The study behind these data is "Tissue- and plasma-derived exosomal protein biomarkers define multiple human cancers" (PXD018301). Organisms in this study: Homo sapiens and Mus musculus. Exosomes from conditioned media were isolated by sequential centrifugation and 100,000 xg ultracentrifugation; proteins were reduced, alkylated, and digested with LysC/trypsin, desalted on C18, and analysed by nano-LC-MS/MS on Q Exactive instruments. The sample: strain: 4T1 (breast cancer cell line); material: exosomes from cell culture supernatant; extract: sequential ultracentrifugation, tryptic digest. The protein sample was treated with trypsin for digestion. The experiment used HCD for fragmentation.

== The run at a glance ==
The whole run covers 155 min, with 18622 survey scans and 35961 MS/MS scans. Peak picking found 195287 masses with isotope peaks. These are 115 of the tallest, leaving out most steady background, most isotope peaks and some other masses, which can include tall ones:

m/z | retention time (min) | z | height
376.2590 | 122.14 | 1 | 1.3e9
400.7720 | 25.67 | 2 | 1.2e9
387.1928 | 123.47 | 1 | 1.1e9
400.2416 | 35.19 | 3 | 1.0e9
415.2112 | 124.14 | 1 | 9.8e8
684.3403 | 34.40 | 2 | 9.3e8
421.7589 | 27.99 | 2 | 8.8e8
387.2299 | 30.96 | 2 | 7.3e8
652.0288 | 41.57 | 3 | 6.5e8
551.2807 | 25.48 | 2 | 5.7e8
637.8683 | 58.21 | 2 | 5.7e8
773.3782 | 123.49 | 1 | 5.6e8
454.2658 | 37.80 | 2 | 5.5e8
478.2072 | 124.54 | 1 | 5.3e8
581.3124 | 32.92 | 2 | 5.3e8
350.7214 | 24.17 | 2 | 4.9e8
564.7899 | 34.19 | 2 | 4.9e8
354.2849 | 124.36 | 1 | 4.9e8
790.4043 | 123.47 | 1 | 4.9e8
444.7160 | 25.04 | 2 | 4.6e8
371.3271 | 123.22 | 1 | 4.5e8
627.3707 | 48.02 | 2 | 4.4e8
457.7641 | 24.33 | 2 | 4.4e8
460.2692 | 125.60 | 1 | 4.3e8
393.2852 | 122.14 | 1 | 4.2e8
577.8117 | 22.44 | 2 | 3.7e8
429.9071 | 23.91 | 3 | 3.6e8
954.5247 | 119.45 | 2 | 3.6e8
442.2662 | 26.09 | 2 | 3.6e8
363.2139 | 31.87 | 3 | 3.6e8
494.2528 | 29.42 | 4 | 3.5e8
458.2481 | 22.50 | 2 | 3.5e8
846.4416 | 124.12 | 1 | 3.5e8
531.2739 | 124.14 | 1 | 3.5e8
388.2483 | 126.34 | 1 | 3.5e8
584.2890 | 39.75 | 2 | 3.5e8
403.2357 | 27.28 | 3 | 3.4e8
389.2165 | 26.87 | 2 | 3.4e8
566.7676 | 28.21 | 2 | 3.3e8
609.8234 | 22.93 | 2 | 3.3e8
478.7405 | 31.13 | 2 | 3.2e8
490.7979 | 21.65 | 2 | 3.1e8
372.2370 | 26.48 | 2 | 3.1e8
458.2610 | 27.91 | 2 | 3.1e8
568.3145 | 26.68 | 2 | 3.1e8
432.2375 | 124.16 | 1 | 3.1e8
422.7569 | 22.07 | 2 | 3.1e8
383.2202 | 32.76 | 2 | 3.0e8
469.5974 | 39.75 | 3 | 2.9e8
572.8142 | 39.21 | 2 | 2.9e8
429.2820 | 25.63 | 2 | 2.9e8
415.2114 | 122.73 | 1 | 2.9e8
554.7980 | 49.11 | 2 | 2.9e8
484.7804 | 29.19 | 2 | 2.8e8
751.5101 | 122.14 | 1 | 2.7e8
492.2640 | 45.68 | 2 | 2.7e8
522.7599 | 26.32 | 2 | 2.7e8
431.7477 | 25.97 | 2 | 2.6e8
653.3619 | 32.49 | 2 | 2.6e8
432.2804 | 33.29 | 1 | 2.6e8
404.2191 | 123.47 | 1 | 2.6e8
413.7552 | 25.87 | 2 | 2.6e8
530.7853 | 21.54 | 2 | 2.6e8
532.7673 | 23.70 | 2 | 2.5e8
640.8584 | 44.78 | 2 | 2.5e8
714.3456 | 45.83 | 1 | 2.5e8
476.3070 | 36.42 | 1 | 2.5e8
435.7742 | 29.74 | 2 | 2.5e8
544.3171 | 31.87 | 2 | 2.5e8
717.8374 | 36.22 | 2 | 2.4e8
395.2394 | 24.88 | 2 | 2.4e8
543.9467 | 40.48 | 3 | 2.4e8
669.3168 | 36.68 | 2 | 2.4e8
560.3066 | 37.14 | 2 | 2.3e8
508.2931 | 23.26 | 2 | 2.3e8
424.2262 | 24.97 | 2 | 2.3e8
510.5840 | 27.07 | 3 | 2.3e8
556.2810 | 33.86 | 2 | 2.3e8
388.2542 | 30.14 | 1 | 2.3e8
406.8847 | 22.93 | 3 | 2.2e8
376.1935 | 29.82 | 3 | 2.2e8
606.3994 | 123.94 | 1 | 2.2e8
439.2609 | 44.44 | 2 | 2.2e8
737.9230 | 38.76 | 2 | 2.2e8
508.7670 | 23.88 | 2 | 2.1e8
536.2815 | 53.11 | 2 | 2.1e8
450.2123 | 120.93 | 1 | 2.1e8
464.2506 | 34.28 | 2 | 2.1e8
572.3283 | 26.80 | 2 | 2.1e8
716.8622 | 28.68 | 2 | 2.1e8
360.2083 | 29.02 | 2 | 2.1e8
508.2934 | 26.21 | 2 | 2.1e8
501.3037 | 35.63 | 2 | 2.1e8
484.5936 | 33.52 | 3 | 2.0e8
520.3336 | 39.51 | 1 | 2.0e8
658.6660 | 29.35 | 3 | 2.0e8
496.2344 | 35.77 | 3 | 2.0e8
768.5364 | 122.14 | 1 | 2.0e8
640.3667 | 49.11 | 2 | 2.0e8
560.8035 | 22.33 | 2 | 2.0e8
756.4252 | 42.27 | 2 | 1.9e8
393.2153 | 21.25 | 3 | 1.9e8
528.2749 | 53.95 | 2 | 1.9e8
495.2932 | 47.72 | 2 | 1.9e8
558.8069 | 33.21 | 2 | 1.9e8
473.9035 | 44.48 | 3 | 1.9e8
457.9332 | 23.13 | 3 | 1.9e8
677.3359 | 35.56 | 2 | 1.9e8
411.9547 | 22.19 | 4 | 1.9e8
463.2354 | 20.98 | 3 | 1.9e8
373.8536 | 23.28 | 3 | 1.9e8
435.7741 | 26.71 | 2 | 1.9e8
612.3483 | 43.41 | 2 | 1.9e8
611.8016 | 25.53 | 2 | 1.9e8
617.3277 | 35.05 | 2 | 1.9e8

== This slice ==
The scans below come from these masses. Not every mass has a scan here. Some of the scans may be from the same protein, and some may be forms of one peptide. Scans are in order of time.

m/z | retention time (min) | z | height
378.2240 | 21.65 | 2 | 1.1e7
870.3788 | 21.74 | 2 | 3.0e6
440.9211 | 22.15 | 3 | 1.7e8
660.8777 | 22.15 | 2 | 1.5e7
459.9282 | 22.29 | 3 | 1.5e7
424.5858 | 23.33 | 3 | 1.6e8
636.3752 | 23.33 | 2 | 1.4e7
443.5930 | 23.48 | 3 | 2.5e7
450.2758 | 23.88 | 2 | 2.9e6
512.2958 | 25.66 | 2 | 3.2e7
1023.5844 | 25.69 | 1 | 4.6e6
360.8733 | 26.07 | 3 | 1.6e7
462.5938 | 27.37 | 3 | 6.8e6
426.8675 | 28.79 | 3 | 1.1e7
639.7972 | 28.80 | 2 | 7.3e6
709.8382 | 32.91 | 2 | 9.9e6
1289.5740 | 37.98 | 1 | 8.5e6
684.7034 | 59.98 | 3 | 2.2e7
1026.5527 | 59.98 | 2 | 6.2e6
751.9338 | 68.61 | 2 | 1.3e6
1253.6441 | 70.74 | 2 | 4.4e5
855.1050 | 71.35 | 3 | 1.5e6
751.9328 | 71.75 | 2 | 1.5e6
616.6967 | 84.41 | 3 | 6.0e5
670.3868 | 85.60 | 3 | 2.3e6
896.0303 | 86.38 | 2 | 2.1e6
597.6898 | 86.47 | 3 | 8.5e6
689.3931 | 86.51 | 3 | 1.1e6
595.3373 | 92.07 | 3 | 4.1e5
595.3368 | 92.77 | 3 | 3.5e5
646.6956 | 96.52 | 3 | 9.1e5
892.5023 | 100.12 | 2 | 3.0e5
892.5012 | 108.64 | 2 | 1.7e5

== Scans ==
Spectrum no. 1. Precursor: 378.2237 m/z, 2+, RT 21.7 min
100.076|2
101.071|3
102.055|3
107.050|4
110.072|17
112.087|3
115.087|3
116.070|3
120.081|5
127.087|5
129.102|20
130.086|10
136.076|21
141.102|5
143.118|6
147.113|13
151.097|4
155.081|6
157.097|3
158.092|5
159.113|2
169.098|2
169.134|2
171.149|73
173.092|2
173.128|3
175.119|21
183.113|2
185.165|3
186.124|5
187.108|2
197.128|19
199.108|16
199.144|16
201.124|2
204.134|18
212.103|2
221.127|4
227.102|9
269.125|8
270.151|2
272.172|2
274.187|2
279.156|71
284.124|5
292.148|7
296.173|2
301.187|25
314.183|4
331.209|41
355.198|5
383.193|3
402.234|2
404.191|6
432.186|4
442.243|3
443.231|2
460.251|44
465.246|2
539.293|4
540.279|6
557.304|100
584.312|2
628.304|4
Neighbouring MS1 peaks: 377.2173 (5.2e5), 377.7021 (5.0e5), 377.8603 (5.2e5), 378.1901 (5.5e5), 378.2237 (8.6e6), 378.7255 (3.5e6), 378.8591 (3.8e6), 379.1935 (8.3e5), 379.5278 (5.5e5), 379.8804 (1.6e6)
What each peak is: y1+ = 175.12, y2+ = 274.19, y3+ = 331.21, y4+ = 460.25, y5+ = 557.30, y5++ = 279.16, b2+ = 199.14, y1-NH3+ = 158.09, y3-NH3+ = 314.18, y4-H2O+ = 442.24, y5-H2O+ = 539.29, y5-NH3+ = 540.28, y5-H2O++ = 270.15, a2+ = 171.15, int. GV-CO = 129.10, int. GV = 157.10, int. VP-CO = 169.13, int. VP = 197.13, int. PE-CO = 199.11, int. PE = 227.10, int. PEG = 284.12, int. VPEG = 383.19, immonium E = 102.06, immonium R-NH3 = 112.09
First choice: VVPEGVR
Confidence in the match: very high
From: Complement C3 (C3, Q2UVX4, Bos taurus), a common contaminant

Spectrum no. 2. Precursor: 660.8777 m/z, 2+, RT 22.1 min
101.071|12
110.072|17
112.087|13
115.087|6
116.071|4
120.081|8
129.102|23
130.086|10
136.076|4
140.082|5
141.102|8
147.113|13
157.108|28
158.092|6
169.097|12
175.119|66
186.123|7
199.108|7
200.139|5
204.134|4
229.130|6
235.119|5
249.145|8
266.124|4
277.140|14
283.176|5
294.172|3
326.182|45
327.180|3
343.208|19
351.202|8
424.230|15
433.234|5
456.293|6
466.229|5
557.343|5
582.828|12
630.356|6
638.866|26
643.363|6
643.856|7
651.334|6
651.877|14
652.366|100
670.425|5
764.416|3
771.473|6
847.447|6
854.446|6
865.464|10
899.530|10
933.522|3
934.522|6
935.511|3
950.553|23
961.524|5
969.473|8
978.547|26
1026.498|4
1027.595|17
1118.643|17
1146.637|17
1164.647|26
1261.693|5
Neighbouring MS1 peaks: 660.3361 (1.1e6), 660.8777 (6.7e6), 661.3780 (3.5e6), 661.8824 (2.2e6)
What each peak is: y1+ = 175.12, y3+ = 343.21, y4+ = 456.29, y5+ = 557.34, y6+ = 670.43, y7+ = 771.47, y8+ = 899.53, y9+ = 1027.60, y10+ = 1164.65, y10++ = 582.83, b5+ = 651.33, b6+ = 764.42, b7+ = 865.46, b7++ = 433.23, b8+ = 978.55, b10+ = 1146.64, y1-H2O+ = 157.11, y1-NH3+ = 158.09, y2-NH3+ = 229.13, y3-NH3+ = 326.18, b2-NH3+ = 277.14, b7-H2O+ = 847.45, b7-H2O++ = 424.23, b8-NH3+ = 961.52, a8+ = 950.55, a10+ = 1118.64, precursor-H2O++ = 651.88, precursor-NH3++ = 652.37, int. PA-CO = 141.10, int. PA = 169.10, int. HQ = 266.12, immonium Q = 101.07, immonium H = 110.07, immonium R-NH3 = 112.09
First choice: RHQQTITIPAR
Confidence in the match: very high
From: Complement C3 (C3, Q2UVX4, Bos taurus), a common contaminant

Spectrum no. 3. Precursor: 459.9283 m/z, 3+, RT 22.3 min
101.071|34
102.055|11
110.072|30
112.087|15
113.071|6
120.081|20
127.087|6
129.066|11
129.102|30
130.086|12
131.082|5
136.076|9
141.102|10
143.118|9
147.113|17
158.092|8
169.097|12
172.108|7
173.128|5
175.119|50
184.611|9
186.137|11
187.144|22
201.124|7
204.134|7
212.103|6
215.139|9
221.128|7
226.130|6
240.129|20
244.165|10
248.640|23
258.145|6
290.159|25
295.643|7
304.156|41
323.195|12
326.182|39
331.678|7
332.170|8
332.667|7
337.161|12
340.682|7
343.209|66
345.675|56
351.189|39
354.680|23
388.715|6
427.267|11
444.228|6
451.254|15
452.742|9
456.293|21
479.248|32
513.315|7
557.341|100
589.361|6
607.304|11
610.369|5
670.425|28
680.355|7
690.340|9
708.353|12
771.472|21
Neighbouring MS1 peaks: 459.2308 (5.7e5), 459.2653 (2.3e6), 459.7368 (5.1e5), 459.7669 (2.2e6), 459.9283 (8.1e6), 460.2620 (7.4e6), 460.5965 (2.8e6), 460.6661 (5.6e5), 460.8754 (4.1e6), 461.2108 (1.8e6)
Compared with scan 2, the neutral mass is about 57.02 Da heavier. The peaks in common include that scan's y1+, y3+, y4+, y5+, y6+ and y7+. Moved by the same mass: scan 2's b5+ to 708.35.
What each peak is: y1+ = 175.12, y3+ = 343.21, y3++ = 172.11, y4+ = 456.29, y5+ = 557.34, y6+ = 670.43, y7+ = 771.47, b2+ = 351.19, b3+ = 479.25, b3++ = 240.13, b4+ = 607.30, b4++ = 304.16, b5+ = 708.35, b5++ = 354.68, y1-NH3+ = 158.09, y3-NH3+ = 326.18, b4-NH3++ = 295.64, b5-H2O+ = 690.34, b5-H2O++ = 345.68, b7-H2O++ = 452.74, a1+ = 186.14, a2+ = 323.20, a3+ = 451.25, a5+ = 680.36, int. PA-CO = 141.10, int. PA = 169.10, int. TI-CO = 187.14, int. TI = 215.14, immonium Q = 101.07, immonium H = 110.07, immonium R-NH3 = 112.09
First choice: [+57.0215]-RHQQTITIPAR
Confidence in the match: moderate
Competing matches: RH[+57.0215]QQTITIPAR [very low]
The peaks do not settle the modification site.
From: Complement C3 (C3, Q2UVX4, Bos taurus), a common contaminant, if the peptide is right

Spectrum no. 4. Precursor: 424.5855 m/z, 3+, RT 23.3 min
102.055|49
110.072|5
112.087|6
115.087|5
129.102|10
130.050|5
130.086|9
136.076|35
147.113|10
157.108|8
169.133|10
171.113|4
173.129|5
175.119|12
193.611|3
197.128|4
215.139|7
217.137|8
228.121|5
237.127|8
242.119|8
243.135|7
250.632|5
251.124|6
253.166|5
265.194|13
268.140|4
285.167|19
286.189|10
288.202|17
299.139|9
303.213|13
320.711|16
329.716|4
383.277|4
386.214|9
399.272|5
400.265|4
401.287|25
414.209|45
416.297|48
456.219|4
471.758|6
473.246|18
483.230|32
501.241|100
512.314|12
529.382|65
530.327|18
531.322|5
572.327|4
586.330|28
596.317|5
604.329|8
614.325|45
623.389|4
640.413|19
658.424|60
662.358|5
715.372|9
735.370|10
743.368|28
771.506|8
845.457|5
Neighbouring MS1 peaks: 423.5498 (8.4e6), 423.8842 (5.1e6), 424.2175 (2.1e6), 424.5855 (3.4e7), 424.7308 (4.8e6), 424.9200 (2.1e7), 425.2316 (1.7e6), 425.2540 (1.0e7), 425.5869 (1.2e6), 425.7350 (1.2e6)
What each peak is: y1+ = 147.11, y2+ = 303.21, y3+ = 416.30, y4+ = 529.38, y4++ = 265.19, y5+ = 658.42, y5++ = 329.72, y6+ = 771.51, b2+ = 285.17, b3+ = 414.21, b4+ = 501.24, b4++ = 251.12, b5+ = 614.33, b6+ = 743.37, y1-H2O+ = 129.10, y1-NH3+ = 130.09, y2-NH3+ = 286.19, y3-NH3+ = 399.27, y5-H2O+ = 640.41, y5-H2O++ = 320.71, b2-NH3+ = 268.14, b4-H2O+ = 483.23, b4-H2O++ = 242.12, b5-H2O+ = 596.32, a3+ = 386.21, a4+ = 473.25, a5+ = 586.33, a6+ = 715.37, int. LE-CO = 215.14, int. LE = 243.14, int. LIR = 383.28, immonium E = 102.06, immonium R-NH3 = 112.09
First choice: RQESLELIRK
Confidence in the match: very high
From: Complement C3 (C3, Q2UVX4, Bos taurus), a common contaminant

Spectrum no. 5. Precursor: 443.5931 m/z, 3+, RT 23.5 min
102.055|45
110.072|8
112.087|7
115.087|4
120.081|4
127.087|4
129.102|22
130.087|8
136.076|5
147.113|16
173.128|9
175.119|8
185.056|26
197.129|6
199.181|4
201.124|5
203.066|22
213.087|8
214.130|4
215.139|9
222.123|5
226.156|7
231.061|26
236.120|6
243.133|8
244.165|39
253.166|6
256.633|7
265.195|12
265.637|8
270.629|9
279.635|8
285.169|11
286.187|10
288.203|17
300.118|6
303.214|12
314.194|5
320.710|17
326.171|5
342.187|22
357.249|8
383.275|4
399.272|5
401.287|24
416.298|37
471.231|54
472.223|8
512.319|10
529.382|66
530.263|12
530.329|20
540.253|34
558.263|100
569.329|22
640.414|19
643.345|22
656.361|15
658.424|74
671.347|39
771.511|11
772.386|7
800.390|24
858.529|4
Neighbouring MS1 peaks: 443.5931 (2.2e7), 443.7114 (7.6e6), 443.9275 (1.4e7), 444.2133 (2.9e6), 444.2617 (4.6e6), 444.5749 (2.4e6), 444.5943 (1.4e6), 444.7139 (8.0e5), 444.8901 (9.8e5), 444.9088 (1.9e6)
Compared with scan 4, the neutral mass is about 57.02 Da heavier. Shared peaks include that scan's y1+, y2+, y3+, y4+, y4++, y5+ and y6+. Shifted by that mass, divided by the ion's charge: scan 4's b2+ to 342.19, b3+ to 471.23, b4+ to 558.26, b4++ to 279.64, b5+ to 671.35.
What each peak is: y1+ = 147.11, y2+ = 303.21, y3+ = 416.30, y4+ = 529.38, y4++ = 265.20, y5+ = 658.42, y6+ = 771.51, b1+ = 214.13, b2+ = 342.19, b3+ = 471.23, b3++ = 236.12, b4+ = 558.26, b4++ = 279.64, b5+ = 671.35, b6+ = 800.39, y1-H2O+ = 129.10, y1-NH3+ = 130.09, y2-NH3+ = 286.19, y3-NH3+ = 399.27, y5-H2O+ = 640.41, y5-H2O++ = 320.71, b4-H2O+ = 540.25, b4-H2O++ = 270.63, a2+ = 314.19, int. SL-CO = 173.13, int. SL = 201.12, int. LE-CO = 215.14, int. LE = 243.13, int. LIR = 383.28, int. ELIR = 512.32, immonium E = 102.06, immonium R-NH3 = 112.09
First choice: [+57.0215]-RQESLELIRK
Confidence in the match: high
From: Complement C3 (C3, Q2UVX4, Bos taurus), a common contaminant

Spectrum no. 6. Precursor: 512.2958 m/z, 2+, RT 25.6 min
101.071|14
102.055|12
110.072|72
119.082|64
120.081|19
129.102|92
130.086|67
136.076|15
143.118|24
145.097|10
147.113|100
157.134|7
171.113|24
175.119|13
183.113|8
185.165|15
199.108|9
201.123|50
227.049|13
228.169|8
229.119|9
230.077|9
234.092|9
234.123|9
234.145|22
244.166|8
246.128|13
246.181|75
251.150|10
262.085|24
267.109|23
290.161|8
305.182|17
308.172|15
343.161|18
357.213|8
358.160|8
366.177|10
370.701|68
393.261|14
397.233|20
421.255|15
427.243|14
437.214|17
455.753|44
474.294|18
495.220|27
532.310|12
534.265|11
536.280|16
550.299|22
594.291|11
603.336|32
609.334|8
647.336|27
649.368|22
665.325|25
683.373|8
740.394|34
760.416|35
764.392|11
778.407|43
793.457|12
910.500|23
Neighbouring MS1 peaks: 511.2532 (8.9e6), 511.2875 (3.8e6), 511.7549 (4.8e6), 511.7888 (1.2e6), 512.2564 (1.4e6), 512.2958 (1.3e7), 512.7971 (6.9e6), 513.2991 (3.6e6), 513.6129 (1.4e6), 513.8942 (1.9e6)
What each peak is: y1+ = 147.11, y2+ = 246.18, y4+ = 474.29, y5+ = 603.34, y6+ = 740.39, y6++ = 370.70, y7++ = 427.24, y8+ = 910.50, y8++ = 455.75, b2+ = 171.11, b4+ = 421.26, b5+ = 550.30, b6+ = 649.37, b7+ = 778.41, y1-H2O+ = 129.10, y1-NH3+ = 130.09, y2-H2O+ = 228.17, y3-H2O+ = 357.21, a2+ = 143.12, a4+ = 393.26, int. EV-CO = 201.12, int. EV = 229.12, int. LH = 251.15, int. HE = 267.11, int. GLH = 308.17, int. EVE = 358.16, int. HEV = 366.18, int. GLHE = 437.21, int. HEVE = 495.22, immonium E = 102.06, immonium H = 110.07
First choice: IGLHEVEVK
Confidence in the match: very high
From: Complement C3 (C3, Q2UVX4, Bos taurus), a common contaminant

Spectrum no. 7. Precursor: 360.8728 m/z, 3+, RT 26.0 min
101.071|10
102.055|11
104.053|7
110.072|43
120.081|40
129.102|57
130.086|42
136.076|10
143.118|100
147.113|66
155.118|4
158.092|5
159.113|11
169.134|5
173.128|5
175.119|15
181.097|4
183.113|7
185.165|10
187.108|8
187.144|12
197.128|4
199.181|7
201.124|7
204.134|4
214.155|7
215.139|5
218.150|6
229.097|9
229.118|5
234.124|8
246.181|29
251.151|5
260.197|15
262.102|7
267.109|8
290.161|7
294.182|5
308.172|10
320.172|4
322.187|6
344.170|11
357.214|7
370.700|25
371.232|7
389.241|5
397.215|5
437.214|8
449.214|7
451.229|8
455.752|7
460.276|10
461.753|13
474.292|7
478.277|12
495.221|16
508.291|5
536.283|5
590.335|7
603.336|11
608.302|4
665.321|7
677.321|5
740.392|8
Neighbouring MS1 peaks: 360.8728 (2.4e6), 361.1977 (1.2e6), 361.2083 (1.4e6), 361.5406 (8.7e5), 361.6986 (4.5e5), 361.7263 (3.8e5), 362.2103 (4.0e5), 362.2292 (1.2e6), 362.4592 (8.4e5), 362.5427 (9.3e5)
Against scan 6, this peptide measures about 57.02 Da heavier. The peaks in common include that scan's y1+, y2+, y4+, y5+, y6+, y6++ and y8++. Moved by the same mass: scan 6's b4+ to 478.28.
What each peak is: y1+ = 147.11, y2+ = 246.18, y4+ = 474.29, y5+ = 603.34, y6+ = 740.39, y6++ = 370.70, y8++ = 455.75, b4+ = 478.28, y1-H2O+ = 129.10, y1-NH3+ = 130.09, y3-H2O+ = 357.21, a1+ = 143.12, int. EV-CO = 201.12, int. EV = 229.12, int. LH = 251.15, int. HE = 267.11, int. GLH = 308.17, int. GLHE = 437.21, int. HEVE = 495.22, immonium E = 102.06, immonium H = 110.07
First choice: [+57.0215]-IGLHEVEVK
Confidence in the match: moderate
From: Complement C3 (C3, Q2UVX4, Bos taurus), a common contaminant, if the peptide is right

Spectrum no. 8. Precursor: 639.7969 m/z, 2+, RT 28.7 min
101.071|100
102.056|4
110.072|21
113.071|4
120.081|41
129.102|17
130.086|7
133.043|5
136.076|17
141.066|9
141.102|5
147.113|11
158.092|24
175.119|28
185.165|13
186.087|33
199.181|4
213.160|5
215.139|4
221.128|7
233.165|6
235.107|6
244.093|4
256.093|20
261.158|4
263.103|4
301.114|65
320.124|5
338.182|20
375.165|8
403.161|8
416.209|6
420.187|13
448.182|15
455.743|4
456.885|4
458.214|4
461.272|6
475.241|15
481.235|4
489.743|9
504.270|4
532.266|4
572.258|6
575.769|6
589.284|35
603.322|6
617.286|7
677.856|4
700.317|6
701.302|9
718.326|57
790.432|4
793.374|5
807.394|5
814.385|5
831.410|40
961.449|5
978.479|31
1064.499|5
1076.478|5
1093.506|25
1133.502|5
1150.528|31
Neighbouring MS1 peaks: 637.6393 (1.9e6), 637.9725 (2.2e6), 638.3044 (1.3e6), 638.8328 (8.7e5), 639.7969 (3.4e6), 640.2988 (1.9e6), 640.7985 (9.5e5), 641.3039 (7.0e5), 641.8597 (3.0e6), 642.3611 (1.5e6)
What each peak is: y1+ = 175.12, y2+ = 338.18, y3+ = 475.24, y4+ = 589.28, y5+ = 718.33, y6+ = 831.41, y6++ = 416.21, y7+ = 978.48, y7++ = 489.74, y8+ = 1093.51, y9+ = 1150.53, y9++ = 575.77, b2+ = 186.09, b3+ = 301.11, b4+ = 448.18, y3-NH3+ = 458.21, y4-NH3+ = 572.26, y5-H2O+ = 700.32, y5-NH3+ = 701.30, y6-NH3+ = 814.39, y7-NH3+ = 961.45, y7-NH3++ = 481.24, y8-NH3+ = 1076.48, y9-NH3+ = 1133.50, a1+ = 101.07, a2+ = 158.09, a4+ = 420.19, int. FL-CO = 233.17, int. DF-CO = 235.11, int. EN = 244.09, int. FL = 261.16, int. DF = 263.10, int. GDF = 320.12, immonium E = 102.06, immonium H = 110.07, immonium F = 120.08, immonium Y = 136.08
First choice: [+57.0215]-AGDFLENHYR
Confidence in the match: high
From: Complement C3 (C3, Q2UVX4, Bos taurus), a common contaminant

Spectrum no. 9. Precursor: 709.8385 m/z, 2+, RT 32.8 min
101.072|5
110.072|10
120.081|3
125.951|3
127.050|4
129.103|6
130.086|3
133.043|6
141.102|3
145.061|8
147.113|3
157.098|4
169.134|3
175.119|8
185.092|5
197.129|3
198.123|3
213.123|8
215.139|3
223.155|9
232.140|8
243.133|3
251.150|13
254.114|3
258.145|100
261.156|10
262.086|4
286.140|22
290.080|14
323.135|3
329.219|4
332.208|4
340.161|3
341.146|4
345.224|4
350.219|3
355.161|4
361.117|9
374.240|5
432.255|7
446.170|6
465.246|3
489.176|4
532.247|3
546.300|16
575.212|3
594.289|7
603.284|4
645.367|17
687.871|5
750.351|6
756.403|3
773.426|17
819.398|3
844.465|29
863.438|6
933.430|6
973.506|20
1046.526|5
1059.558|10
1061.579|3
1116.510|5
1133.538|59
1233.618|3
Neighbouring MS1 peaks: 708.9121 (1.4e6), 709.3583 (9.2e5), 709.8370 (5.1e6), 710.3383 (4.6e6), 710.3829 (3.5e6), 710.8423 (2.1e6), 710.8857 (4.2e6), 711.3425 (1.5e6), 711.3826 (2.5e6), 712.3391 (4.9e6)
What each peak is: y1+ = 175.12, y2+ = 232.14, y3+ = 345.22, y4+ = 432.26, y5+ = 546.30, y6+ = 645.37, y7+ = 773.43, y8+ = 844.47, y9+ = 973.51, y10+ = 1133.54, b2+ = 286.14, b3+ = 446.17, b4+ = 575.21, y7-NH3+ = 756.40, y10-NH3+ = 1116.51, a1+ = 145.06, a2+ = 258.15, int. C[+57.0215]E-CO = 262.09, int. C[+57.0215]E = 290.08, int. C[+57.0215]EA = 361.12, int. C[+57.0215]EAQ = 489.18, immonium Q = 101.07, immonium C(cam) = 133.04
First choice: [+57.0215]-DIC[+57.0215]EAQVNSLGR
Confidence in the match: low
Competing matches: D[+57.0215]IC[+57.0215]EAQVNSLGR [very low]
The peaks do not settle the modification site.
From: Complement C3 (C3, Q2UVX4, Bos taurus), a common contaminant, if the peptide is right

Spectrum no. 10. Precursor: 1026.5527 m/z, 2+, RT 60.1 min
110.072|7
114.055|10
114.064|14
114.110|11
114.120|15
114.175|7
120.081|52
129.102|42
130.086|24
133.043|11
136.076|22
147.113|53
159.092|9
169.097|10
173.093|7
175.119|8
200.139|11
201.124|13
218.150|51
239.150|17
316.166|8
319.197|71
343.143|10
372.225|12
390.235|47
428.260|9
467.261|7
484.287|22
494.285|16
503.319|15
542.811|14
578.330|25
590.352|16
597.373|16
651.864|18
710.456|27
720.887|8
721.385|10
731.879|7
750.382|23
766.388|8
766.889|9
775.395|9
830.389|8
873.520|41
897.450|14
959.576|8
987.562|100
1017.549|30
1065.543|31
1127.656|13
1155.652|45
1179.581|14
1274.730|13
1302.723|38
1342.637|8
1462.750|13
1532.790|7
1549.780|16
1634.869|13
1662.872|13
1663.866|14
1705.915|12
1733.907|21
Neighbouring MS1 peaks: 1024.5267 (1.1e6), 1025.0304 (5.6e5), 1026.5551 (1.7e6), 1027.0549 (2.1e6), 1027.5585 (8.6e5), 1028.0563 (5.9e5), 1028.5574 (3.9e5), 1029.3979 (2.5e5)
What each peak is: y1+ = 147.11, y2+ = 218.15, y3+ = 319.20, y4+ = 390.24, y5+ = 503.32, y6+ = 590.35, y7+ = 750.38, y8+ = 897.45, y10+ = 1065.54, y11+ = 1179.58, y12+ = 1342.64, b4+ = 484.29, b5+ = 597.37, b6+ = 710.46, b7+ = 873.52, b8+ = 987.56, b9++ = 542.81, b10+ = 1155.65, b10++ = 578.33, b11+ = 1302.72, b11++ = 651.86, b12+ = 1462.75, b12++ = 731.88, b13+ = 1549.78, b13++ = 775.40, b14+ = 1662.87, b15+ = 1733.91, y1-H2O+ = 129.10, y1-NH3+ = 130.09, y2-H2O+ = 200.14, y2-NH3+ = 201.12, y4-H2O+ = 372.23, b2-NH3+ = 239.15, b4-NH3+ = 467.26, b13-H2O++ = 766.39, b13-NH3++ = 766.89, a10+ = 1127.66, a11+ = 1274.73, a14+ = 1634.87, a15+ = 1705.92, precursor-H2O++ = 1017.55, int. PA = 169.10, int. AT = 173.09, int. PAF = 316.17, immonium F = 120.08, immonium C(cam) = 133.04, immonium Y = 136.08, b14+ iso1 = 1663.87
First choice: VRVELLYNPAFC[+57.0215]SLATAK
Confidence in the match: very high
From: Complement C3 (C3, Q2UVX4, Bos taurus), a common contaminant

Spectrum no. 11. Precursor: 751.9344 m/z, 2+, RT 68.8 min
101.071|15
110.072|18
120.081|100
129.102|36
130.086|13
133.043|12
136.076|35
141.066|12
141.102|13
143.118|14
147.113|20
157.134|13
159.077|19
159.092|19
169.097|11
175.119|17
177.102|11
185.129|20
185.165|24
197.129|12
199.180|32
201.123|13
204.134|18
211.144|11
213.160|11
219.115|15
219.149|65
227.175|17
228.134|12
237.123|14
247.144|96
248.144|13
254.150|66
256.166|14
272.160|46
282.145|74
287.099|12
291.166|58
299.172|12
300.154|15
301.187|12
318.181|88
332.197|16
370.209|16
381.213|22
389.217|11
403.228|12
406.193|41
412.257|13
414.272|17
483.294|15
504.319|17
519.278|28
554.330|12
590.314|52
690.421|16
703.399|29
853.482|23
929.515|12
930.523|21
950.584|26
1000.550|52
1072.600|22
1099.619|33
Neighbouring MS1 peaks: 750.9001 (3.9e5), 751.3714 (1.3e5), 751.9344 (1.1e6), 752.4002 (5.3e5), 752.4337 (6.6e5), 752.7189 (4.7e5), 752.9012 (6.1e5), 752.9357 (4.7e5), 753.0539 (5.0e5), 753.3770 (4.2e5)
What each peak is: -
First choice: not identified

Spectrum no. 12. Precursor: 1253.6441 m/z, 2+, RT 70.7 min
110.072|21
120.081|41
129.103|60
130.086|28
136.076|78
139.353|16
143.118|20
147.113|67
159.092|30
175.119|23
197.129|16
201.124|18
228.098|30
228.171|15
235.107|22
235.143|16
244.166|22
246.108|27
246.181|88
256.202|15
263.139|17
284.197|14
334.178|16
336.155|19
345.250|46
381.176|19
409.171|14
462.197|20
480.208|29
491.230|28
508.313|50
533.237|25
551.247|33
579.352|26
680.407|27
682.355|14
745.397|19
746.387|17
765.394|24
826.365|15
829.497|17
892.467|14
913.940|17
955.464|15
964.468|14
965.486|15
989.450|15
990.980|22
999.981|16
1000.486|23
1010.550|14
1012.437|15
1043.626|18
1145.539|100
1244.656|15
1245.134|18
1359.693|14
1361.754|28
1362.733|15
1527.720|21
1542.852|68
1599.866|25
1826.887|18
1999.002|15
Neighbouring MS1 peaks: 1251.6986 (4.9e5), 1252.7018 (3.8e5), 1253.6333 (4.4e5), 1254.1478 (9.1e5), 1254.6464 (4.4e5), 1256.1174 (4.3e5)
What each peak is: y1+ = 147.11, y2+ = 246.18, y3+ = 345.25, y4+ = 508.31, y5+ = 579.35, y6+ = 680.41, y12+ = 1361.75, b3+ = 246.11, b4+ = 409.17, b5+ = 480.21, b6+ = 551.25, b8+ = 826.37, b9+ = 989.45, b10+ = 1145.54, b14+ = 1527.72, b16+ = 1826.89, b16++ = 913.94, b17++ = 964.47, b18++ = 999.98, y1-H2O+ = 129.10, y1-NH3+ = 130.09, y2-H2O+ = 228.17, b3-H2O+ = 228.10, b5-H2O+ = 462.20, b6-H2O+ = 533.24, b17-H2O++ = 955.46, b18-H2O++ = 990.98, a4+ = 381.18, precursor-NH3++ = 1245.13, int. AY = 235.11, int. YV-CO = 235.14, int. YV = 263.14, int. AYV = 334.18, int. TAY = 336.16, int. PPSTWL = 682.36, immonium F = 120.08, immonium Y = 136.08, immonium W = 159.09, b18++ iso1 = 1000.49
First choice: SSAYAAFQYRPPSTWLTAYVVK
Confidence in the match: very high
From: Complement C3 (C3, Q2UVX4, Bos taurus), a common contaminant

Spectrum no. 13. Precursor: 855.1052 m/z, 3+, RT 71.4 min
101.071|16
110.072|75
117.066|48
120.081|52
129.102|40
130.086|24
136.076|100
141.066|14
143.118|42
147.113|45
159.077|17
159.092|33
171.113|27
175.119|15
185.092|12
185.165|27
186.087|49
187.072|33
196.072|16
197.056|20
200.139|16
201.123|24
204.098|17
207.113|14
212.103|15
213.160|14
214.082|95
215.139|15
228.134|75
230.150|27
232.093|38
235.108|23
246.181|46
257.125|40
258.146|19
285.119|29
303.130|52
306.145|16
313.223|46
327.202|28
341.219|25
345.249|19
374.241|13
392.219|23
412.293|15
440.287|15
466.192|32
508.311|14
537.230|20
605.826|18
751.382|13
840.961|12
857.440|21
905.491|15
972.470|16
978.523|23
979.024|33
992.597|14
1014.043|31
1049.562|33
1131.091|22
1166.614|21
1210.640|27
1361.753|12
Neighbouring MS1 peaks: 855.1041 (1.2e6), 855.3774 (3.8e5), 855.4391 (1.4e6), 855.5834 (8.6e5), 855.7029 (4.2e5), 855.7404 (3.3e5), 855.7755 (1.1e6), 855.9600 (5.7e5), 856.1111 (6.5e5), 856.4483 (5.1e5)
Relative to scan 12, the neutral mass is about 57.02 Da heavier. The peaks in common include that scan's y1+, y2+, y3+, y4+ and y12+. Shifted by that mass: scan 12's b3+ to 303.13, b4+ to 466.19, b5+ to 537.23.
What each peak is: y1+ = 147.11, y2+ = 246.18, y3+ = 345.25, y4+ = 508.31, y12+ = 1361.75, y14++ = 840.96, y16++ = 978.52, y17++ = 1014.04, y18++ = 1049.56, y19++ = 1131.09, y20++ = 1166.61, b2+ = 232.09, b3+ = 303.13, b4+ = 466.19, b5+ = 537.23, y1-H2O+ = 129.10, y1-NH3+ = 130.09, b2-H2O+ = 214.08, b3-H2O+ = 285.12, a1+ = 117.07, a2+ = 204.10, int. SA-H2O = 141.07, int. SA = 159.08, int. PS = 185.09, int. AY-CO = 207.11, int. LT = 215.14, int. AY = 235.11, int. AYA = 306.15, immonium Q = 101.07, immonium F = 120.08, immonium Y = 136.08, immonium W = 159.09, y16++ iso1 = 979.02
First choice: [+57.0215]-SSAYAAFQYRPPSTWLTAYVVK
Confidence in the match: moderate
From: Complement C3 (C3, Q2UVX4, Bos taurus), a common contaminant, if the peptide is right

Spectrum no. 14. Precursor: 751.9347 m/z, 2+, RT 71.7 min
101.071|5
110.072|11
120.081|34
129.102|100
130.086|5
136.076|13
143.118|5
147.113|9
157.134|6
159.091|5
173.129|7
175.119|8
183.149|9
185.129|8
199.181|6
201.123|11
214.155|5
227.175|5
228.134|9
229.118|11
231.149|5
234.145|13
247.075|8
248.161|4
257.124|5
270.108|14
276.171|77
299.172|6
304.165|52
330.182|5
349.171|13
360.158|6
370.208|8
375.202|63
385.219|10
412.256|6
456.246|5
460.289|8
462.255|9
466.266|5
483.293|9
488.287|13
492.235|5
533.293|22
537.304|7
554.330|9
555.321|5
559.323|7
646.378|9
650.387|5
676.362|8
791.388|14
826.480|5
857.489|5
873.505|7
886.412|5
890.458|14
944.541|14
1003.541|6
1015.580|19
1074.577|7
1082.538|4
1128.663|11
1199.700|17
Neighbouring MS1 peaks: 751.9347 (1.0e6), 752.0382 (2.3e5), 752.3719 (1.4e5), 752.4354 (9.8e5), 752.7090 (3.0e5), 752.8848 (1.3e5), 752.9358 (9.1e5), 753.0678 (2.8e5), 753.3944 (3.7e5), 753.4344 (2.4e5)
What each peak is: y1+ = 147.11, y2+ = 234.15, y3+ = 349.17, y4+ = 462.26, y5+ = 533.29, y6+ = 646.38, y8+ = 873.51, y9+ = 944.54, y10+ = 1015.58, y11+ = 1128.66, y12+ = 1199.70, b2+ = 304.17, b3+ = 375.20, b4+ = 488.29, b5+ = 559.32, b8+ = 857.49, y1-NH3+ = 130.09, a1+ = 129.10, a2+ = 276.17, a4+ = 460.29, int. AL-CO = 157.13, int. AL = 185.13, int. LI-CO = 199.18, int. ID-CO = 201.12, int. LI = 227.18, int. NL = 228.13, int. ID = 229.12, int. AAN = 257.12, int. ANL = 299.17, int. LAAN = 370.21, int. ANLI = 412.26, immonium F = 120.08
First choice: [+57.0215]-VFALAANLIAIDSK
Confidence in the match: moderate
From: Complement C3 (C3, Q2UVX4, Bos taurus), a common contaminant, if the peptide is right

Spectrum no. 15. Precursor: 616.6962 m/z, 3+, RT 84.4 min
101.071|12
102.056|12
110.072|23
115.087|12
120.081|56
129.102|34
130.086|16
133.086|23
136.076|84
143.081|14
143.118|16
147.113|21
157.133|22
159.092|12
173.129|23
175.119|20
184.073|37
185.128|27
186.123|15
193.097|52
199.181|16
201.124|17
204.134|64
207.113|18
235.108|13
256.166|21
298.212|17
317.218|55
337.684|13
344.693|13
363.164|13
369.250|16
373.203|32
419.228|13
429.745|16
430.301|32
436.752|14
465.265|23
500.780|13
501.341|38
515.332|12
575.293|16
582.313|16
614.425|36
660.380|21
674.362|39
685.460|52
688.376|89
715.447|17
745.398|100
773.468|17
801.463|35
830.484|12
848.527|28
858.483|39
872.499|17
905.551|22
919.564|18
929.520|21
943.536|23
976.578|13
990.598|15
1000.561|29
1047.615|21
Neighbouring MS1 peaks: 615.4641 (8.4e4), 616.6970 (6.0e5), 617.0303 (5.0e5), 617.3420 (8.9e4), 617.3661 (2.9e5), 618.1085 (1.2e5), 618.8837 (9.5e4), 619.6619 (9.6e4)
What each peak is: y1+ = 147.11, y2+ = 204.13, y3+ = 317.22, y4+ = 430.30, y5+ = 501.34, y6+ = 614.43, y7+ = 685.46, y8+ = 848.53, y9+ = 919.56, y10+ = 990.60, b4+ = 575.29, b5+ = 674.36, b5++ = 337.68, b6+ = 745.40, b6++ = 373.20, b7+ = 858.48, b7++ = 429.75, b8+ = 929.52, b8++ = 465.27, b9+ = 1000.56, b9++ = 500.78, b10++ = 582.31, y1-H2O+ = 129.10, y1-NH3+ = 130.09, y2-H2O+ = 186.12, a7+ = 830.48, int. AA-CO = 115.09, int. AA = 143.08, int. AI-CO = 157.13, int. TV-CO = 173.13, int. AI = 185.13, int. TV = 201.12, int. AY-CO = 207.11, int. AY = 235.11, int. AIA = 256.17, int. LAL = 298.21, int. ALAL = 369.25, int. IAAY = 419.23, immonium Y = 136.08
First choice: [+57.0215]-RPYTVAIAAYALALLGK
Confidence in the match: low
From: Complement C3 (C3, Q2UVX4, Bos taurus), a common contaminant, if the peptide is right

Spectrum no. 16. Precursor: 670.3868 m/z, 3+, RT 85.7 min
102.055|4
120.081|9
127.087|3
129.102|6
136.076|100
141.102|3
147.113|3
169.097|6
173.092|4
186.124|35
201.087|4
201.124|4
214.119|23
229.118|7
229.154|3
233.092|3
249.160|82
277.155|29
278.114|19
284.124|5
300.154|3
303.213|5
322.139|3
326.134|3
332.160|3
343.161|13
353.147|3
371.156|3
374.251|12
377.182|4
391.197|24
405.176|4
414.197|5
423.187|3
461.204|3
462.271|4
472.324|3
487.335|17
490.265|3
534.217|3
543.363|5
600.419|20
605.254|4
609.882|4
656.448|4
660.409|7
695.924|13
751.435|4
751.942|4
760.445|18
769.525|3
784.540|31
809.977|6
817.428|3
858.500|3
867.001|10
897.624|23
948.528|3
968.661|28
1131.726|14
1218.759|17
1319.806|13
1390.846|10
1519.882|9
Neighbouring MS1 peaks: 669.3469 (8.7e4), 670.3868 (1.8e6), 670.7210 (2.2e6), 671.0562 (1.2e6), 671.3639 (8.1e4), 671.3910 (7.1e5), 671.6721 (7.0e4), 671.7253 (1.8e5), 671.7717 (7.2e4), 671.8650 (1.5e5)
What each peak is: y1+ = 147.11, y2+ = 303.21, y3+ = 374.25, y4+ = 487.34, y5+ = 600.42, y7+ = 784.54, y8+ = 897.62, y9+ = 968.66, y10+ = 1131.73, y11+ = 1218.76, y11++ = 609.88, y12+ = 1319.81, y12++ = 660.41, y13+ = 1390.85, y13++ = 695.92, y14+ = 1519.88, y14++ = 760.45, y15++ = 809.98, y16++ = 867.00, y17++ = 948.53, b2+ = 277.16, b3+ = 391.20, b4+ = 490.27, y1-H2O+ = 129.10, y14-H2O++ = 751.44, a2+ = 249.16, a4+ = 462.27, int. AT = 173.09, int. NV-CO = 186.12, int. EA = 201.09, int. VE-CO = 201.12, int. NV = 214.12, int. VE = 229.12, int. YN = 278.11, int. VEA = 300.15, int. SYA = 322.14, int. NVE = 343.16, int. YNV = 377.18, int. NVEA = 414.20, int. ATSY = 423.19, immonium E = 102.06, immonium Y = 136.08, y14-H2O++ iso1 = 751.94
First choice: LYNVEATSYALLALLARK
Confidence in the match: very high
From: Complement C3 (C3, Q2UVX4, Bos taurus), a common contaminant

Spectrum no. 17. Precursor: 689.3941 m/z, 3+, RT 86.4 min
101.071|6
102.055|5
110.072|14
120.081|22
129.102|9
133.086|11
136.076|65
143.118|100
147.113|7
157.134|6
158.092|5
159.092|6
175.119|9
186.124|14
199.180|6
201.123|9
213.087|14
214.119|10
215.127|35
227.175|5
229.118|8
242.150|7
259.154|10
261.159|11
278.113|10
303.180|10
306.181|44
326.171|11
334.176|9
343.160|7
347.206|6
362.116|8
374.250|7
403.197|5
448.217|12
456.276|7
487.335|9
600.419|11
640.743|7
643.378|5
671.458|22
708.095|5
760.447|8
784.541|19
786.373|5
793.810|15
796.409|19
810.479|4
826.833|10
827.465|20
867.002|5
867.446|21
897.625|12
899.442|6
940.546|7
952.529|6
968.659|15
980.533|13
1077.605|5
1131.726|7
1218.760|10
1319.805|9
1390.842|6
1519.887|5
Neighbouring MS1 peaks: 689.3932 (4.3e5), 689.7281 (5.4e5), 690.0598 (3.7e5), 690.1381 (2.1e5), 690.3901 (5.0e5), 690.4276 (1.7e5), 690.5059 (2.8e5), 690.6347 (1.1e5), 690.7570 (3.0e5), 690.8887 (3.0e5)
Relative to scan 16, the neutral mass is about 57.02 Da heavier. Recurring here: scan 16's y9+, y10+, y11+, y12+, y13+, y14+, y14++ and y16++. Shifted by that mass: scan 16's b2+ to 334.18, b3+ to 448.22.
What each peak is: y1+ = 147.11, y3+ = 374.25, y4+ = 487.34, y5+ = 600.42, y6+ = 671.46, y7+ = 784.54, y8+ = 897.63, y9+ = 968.66, y10+ = 1131.73, y11+ = 1218.76, y12+ = 1319.81, y13+ = 1390.84, y14+ = 1519.89, y14++ = 760.45, y16++ = 867.00, b2+ = 334.18, b3+ = 448.22, y1-H2O+ = 129.10, a1+ = 143.12, a2+ = 306.18, int. NV-CO = 186.12, int. LL-CO = 199.18, int. VE-CO = 201.12, int. NV = 214.12, int. LL = 227.18, int. VE = 229.12, int. YN = 278.11, int. NVE = 343.16, immonium E = 102.06, immonium Y = 136.08
First choice: [+57.0215]-LYNVEATSYALLALLARK
Confidence in the match: moderate
From: Complement C3 (C3, Q2UVX4, Bos taurus), a common contaminant, if the peptide is right

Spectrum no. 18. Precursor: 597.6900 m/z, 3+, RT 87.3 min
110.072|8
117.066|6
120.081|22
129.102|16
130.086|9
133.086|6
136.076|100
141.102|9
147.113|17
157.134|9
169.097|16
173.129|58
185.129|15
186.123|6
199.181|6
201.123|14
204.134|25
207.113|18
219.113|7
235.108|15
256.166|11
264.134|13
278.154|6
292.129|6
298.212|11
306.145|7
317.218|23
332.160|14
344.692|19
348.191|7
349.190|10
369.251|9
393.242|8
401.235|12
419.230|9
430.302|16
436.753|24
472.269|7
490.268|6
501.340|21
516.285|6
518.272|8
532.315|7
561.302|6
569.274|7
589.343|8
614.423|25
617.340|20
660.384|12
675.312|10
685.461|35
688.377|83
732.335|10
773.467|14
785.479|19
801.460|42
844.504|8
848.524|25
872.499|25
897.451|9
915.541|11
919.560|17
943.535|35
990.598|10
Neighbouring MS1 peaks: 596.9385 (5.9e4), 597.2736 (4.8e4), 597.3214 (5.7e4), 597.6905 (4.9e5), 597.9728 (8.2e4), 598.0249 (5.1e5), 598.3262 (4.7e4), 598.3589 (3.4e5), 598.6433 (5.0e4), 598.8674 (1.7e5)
What each peak is: y1+ = 147.11, y2+ = 204.13, y3+ = 317.22, y4+ = 430.30, y5+ = 501.34, y6+ = 614.42, y7+ = 685.46, y8+ = 848.52, y9+ = 919.56, y10+ = 990.60, b4+ = 518.27, b5+ = 617.34, b6+ = 688.38, b6++ = 344.69, b7+ = 801.46, b7++ = 401.24, b8+ = 872.50, b8++ = 436.75, b9+ = 943.54, b9++ = 472.27, y1-H2O+ = 129.10, y1-NH3+ = 130.09, y2-H2O+ = 186.12, a5+ = 589.34, a6+ = 660.38, a7+ = 773.47, a8+ = 844.50, a9+ = 915.54, int. AI-CO = 157.13, int. TV-CO = 173.13, int. AI = 185.13, int. TV = 201.12, int. AY-CO = 207.11, int. AY = 235.11, int. AIA = 256.17, int. LAL = 298.21, int. AAY = 306.15, int. YAL = 348.19, int. ALAL = 369.25, int. IAAY = 419.23, immonium Y = 136.08
First choice: RPYTVAIAAYALALLGK
Confidence in the match: very high
From: Complement C3 (C3, Q2UVX4, Bos taurus), a common contaminant

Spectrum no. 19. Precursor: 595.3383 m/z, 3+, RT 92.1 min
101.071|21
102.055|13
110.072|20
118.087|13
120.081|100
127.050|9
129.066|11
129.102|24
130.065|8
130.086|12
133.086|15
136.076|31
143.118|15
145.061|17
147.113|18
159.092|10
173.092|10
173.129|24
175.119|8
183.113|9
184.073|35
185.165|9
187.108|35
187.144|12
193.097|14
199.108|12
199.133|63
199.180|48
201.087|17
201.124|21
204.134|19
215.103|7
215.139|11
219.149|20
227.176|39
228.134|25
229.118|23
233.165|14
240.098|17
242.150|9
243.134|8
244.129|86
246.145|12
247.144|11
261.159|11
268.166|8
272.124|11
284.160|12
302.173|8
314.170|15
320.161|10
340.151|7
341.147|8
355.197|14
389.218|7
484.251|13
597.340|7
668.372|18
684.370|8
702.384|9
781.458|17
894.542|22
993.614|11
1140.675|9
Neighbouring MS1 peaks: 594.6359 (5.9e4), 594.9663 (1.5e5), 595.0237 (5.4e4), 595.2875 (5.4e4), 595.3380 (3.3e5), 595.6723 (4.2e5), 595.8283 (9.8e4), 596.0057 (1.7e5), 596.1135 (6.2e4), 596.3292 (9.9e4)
What each peak is: y1+ = 147.11, y4+ = 484.25, y5+ = 597.34, y6+ = 668.37, y7+ = 781.46, y8+ = 894.54, y9+ = 993.61, y10+ = 1140.68, b2+ = 272.12, y1-H2O+ = 129.10, y1-NH3+ = 130.09, y2-NH3+ = 201.12, b3-H2O+ = 341.15, a1+ = 145.06, a2+ = 244.13, int. SLT-H2O = 284.16, int. SLT = 302.17, int. TAF = 320.16, immonium E = 102.06, immonium H = 110.07, immonium F = 120.08
First choice: [+57.0215]-DVSLTAFVLIALHEAK
Confidence in the match: low
Competing matches: D[+57.0215]VSLTAFVLIALHEAK [very low]
The peaks do not settle the modification site.
From: Complement C3 (C3, Q2UVX4, Bos taurus), a common contaminant, if the peptide is right

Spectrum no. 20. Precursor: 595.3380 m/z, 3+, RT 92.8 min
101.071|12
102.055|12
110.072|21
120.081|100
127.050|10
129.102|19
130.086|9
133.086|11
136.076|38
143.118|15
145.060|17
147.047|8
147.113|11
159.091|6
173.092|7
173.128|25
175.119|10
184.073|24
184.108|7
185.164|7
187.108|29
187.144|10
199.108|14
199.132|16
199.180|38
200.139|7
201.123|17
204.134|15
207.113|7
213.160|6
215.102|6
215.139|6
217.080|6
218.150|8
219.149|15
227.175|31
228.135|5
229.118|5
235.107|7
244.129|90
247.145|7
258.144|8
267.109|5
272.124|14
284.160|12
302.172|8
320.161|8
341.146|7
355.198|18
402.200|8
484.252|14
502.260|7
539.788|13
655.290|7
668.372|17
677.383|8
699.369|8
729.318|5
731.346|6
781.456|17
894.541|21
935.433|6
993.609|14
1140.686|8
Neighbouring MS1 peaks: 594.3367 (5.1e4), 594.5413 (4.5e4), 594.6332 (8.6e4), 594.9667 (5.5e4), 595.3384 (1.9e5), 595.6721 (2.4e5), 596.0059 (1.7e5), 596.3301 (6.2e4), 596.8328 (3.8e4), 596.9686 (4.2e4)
What each peak is: y1+ = 147.11, y2+ = 218.15, y4+ = 484.25, y6+ = 668.37, y7+ = 781.46, y8+ = 894.54, y9+ = 993.61, y10+ = 1140.69, b2+ = 272.12, y1-H2O+ = 129.10, y1-NH3+ = 130.09, y2-H2O+ = 200.14, y2-NH3+ = 201.12, b3-H2O+ = 341.15, a1+ = 145.06, a2+ = 244.13, int. TA = 173.09, int. VL-CO = 185.16, int. VS = 187.11, int. LT-CO = 187.14, int. LI-CO = 199.18, int. VL = 213.16, int. LT = 215.14, int. FV-CO = 219.15, int. LI = 227.18, int. FV = 247.15, int. HE = 267.11, int. SLT-H2O = 284.16, int. SLT = 302.17, int. TAF = 320.16, immonium E = 102.06, immonium H = 110.07, immonium F = 120.08
First choice: [+57.0215]-DVSLTAFVLIALHEAK
Confidence in the match: low
Competing matches: D[+57.0215]VSLTAFVLIALHEAK [very low]
The peaks do not settle the modification site.
From: Complement C3 (C3, Q2UVX4, Bos taurus), a common contaminant, if the peptide is right

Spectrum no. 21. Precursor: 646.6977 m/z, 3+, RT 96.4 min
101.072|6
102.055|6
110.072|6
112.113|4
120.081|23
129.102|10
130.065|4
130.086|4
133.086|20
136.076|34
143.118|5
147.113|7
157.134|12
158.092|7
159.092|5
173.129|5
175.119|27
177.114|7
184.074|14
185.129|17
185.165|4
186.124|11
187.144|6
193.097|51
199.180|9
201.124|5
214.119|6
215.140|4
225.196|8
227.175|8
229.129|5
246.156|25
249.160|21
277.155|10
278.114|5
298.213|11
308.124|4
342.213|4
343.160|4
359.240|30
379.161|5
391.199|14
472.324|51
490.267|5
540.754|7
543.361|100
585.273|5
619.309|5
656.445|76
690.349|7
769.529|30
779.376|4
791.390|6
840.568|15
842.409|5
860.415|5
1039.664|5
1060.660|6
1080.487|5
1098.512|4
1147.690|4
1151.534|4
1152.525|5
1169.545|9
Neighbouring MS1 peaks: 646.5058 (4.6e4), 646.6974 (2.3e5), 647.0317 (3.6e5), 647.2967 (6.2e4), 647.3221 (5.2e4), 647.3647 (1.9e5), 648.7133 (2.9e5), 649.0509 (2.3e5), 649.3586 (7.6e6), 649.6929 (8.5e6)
What each peak is: -
First choice: no confident match

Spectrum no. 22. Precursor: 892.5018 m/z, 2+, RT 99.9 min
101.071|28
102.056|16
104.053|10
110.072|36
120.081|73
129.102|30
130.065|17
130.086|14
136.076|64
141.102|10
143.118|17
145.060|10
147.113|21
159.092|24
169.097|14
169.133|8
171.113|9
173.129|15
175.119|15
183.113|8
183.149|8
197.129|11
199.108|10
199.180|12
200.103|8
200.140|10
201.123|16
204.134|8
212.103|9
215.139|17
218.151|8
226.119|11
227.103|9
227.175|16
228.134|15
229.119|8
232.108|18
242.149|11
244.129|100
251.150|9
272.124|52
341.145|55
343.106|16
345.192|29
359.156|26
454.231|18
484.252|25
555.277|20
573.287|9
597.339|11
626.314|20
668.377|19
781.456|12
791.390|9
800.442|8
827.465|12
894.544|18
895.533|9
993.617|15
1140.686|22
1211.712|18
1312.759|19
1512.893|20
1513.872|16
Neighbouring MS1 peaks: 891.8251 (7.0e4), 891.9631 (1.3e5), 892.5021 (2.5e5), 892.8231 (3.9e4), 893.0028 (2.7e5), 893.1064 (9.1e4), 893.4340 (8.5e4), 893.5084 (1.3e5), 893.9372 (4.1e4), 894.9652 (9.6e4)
What each peak is: y1+ = 147.11, y2+ = 218.15, y4+ = 484.25, y5+ = 597.34, y6+ = 668.38, y7+ = 781.46, y8+ = 894.54, y9+ = 993.62, y10+ = 1140.69, y11+ = 1211.71, y12+ = 1312.76, y14+ = 1512.89, b2+ = 272.12, b3+ = 359.16, b5+ = 573.29, b7+ = 791.39, y1-H2O+ = 129.10, y1-NH3+ = 130.09, y2-H2O+ = 200.14, y2-NH3+ = 201.12, b3-H2O+ = 341.15, b4-H2O+ = 454.23, b5-H2O+ = 555.28, b6-H2O+ = 626.31, a1+ = 145.06, a2+ = 244.13, int. LT-H2O = 197.13, int. LI-CO = 199.18, int. LT = 215.14, int. LI = 227.18, int. LH = 251.15, immonium E = 102.06, immonium H = 110.07, immonium F = 120.08
First choice: [+57.0215]-DVSLTAFVLIALHEAK
Confidence in the match: low
Competing matches: D[+57.0215]VSLTAFVLIALHEAK [very low]
The peaks do not settle the modification site.
From: Complement C3 (C3, Q2UVX4, Bos taurus), a common contaminant, if the peptide is right

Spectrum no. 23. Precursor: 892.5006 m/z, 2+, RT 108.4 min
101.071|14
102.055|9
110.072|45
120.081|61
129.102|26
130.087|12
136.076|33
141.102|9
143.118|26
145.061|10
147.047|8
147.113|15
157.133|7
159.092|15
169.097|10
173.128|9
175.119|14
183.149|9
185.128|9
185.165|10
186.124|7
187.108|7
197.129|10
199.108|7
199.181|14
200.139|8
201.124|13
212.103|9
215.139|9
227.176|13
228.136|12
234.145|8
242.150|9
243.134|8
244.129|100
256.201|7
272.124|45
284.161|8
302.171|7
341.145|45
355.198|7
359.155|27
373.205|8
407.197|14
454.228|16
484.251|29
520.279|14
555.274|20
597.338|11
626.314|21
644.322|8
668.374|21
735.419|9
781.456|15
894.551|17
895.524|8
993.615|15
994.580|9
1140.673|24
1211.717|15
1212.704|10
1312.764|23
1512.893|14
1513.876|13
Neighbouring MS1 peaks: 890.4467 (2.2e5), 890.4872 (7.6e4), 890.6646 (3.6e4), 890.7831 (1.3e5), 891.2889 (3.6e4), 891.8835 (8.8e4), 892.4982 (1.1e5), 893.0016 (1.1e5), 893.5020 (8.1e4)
What each peak is: y1+ = 147.11, y4+ = 484.25, y5+ = 597.34, y6+ = 668.37, y7+ = 781.46, y8+ = 894.55, y9+ = 993.62, y10+ = 1140.67, y11+ = 1211.72, y12+ = 1312.76, y14+ = 1512.89, b2+ = 272.12, b3+ = 359.16, b6+ = 644.32, y1-H2O+ = 129.10, y1-NH3+ = 130.09, y2-H2O+ = 200.14, y2-NH3+ = 201.12, b3-H2O+ = 341.15, b4-H2O+ = 454.23, b5-H2O+ = 555.27, b6-H2O+ = 626.31, a1+ = 145.06, a2+ = 244.13, int. IA-CO = 157.13, int. VS-H2O = 169.10, int. IA = 185.13, int. VS = 187.11, int. LT-H2O = 197.13, int. LI-CO = 199.18, int. LT = 215.14, int. LI = 227.18, int. SLT-H2O = 284.16, int. SLT = 302.17, immonium E = 102.06, immonium H = 110.07, immonium F = 120.08
First choice: [+57.0215]-DVSLTAFVLIALHEAK
Confidence in the match: low
Competing matches: D[+57.0215]VSLTAFVLIALHEAK [very low]
The peaks do not settle the modification site.
From: Complement C3 (C3, Q2UVX4, Bos taurus), a common contaminant, if the peptide is right

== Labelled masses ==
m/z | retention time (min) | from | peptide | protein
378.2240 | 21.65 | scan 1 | VVPEGVR | C3 of Bos taurus, a contaminant
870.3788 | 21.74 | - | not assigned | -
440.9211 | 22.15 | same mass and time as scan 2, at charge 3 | RHQQTITIPAR | C3 of Bos taurus, a contaminant
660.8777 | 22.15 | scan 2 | RHQQTITIPAR | C3 of Bos taurus, a contaminant
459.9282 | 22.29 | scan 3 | [+57.0215]-RHQQTITIPAR (uncertain) | C3 of Bos taurus, a contaminant, if the peptide is right
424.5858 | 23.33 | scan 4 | RQESLELIRK | C3 of Bos taurus, a contaminant
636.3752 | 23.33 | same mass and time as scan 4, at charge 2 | RQESLELIRK | C3 of Bos taurus, a contaminant
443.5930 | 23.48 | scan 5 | [+57.0215]-RQESLELIRK | C3 of Bos taurus, a contaminant
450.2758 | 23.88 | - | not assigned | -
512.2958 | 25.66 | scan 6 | IGLHEVEVK | C3 of Bos taurus, a contaminant
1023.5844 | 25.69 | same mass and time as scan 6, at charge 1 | IGLHEVEVK | C3 of Bos taurus, a contaminant
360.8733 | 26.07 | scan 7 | [+57.0215]-IGLHEVEVK (uncertain) | C3 of Bos taurus, a contaminant, if the peptide is right
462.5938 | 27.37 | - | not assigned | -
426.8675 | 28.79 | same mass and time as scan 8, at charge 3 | [+57.0215]-AGDFLENHYR | C3 of Bos taurus, a contaminant
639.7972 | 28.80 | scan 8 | [+57.0215]-AGDFLENHYR | C3 of Bos taurus, a contaminant
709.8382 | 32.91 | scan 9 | [+57.0215]-DIC[+57.0215]EAQVNSLGR (uncertain) | C3 of Bos taurus, a contaminant, if the peptide is right
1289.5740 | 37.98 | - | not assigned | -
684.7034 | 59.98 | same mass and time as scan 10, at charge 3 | VRVELLYNPAFC[+57.0215]SLATAK | C3 of Bos taurus, a contaminant
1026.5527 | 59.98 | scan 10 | VRVELLYNPAFC[+57.0215]SLATAK | C3 of Bos taurus, a contaminant
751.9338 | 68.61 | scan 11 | not assigned | -
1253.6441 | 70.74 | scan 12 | SSAYAAFQYRPPSTWLTAYVVK | C3 of Bos taurus, a contaminant
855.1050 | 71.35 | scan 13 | [+57.0215]-SSAYAAFQYRPPSTWLTAYVVK (uncertain) | C3 of Bos taurus, a contaminant, if the peptide is right
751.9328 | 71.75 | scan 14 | [+57.0215]-VFALAANLIAIDSK (uncertain) | C3 of Bos taurus, a contaminant, if the peptide is right
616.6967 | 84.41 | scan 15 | [+57.0215]-RPYTVAIAAYALALLGK (only a guess) | C3 of Bos taurus, a contaminant, if the peptide is right
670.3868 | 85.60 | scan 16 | LYNVEATSYALLALLARK | C3 of Bos taurus, a contaminant
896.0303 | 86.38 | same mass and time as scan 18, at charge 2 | RPYTVAIAAYALALLGK | C3 of Bos taurus, a contaminant
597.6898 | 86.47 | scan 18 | RPYTVAIAAYALALLGK | C3 of Bos taurus, a contaminant
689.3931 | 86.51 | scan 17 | [+57.0215]-LYNVEATSYALLALLARK (uncertain) | C3 of Bos taurus, a contaminant, if the peptide is right
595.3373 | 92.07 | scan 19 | [+57.0215]-DVSLTAFVLIALHEAK (uncertain) | C3 of Bos taurus, a contaminant, if the peptide is right
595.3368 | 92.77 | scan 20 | [+57.0215]-DVSLTAFVLIALHEAK (uncertain) | C3 of Bos taurus, a contaminant, if the peptide is right
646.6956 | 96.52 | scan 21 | not assigned | -
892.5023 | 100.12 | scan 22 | [+57.0215]-DVSLTAFVLIALHEAK (uncertain) | C3 of Bos taurus, a contaminant, if the peptide is right
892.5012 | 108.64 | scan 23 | [+57.0215]-DVSLTAFVLIALHEAK (uncertain) | C3 of Bos taurus, a contaminant, if the peptide is right

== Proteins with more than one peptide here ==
- Scans 1, 2, 4, 5, 6, 8, 10, 12, 16 and 18: 9 peptides of Complement C3 (C3, Q2UVX4, Bos taurus), a common contaminant. These scans cover residues 861-878, 880-890, 904-912, 930-936, 1041-1050, 1062-1083, 1171-1180, 1184-1200 and 1226-1243 of its 1661 residues. Scans 3, 7, 9, 13, 14, 15, 17, 19, 20, 22 and 23 may belong here too.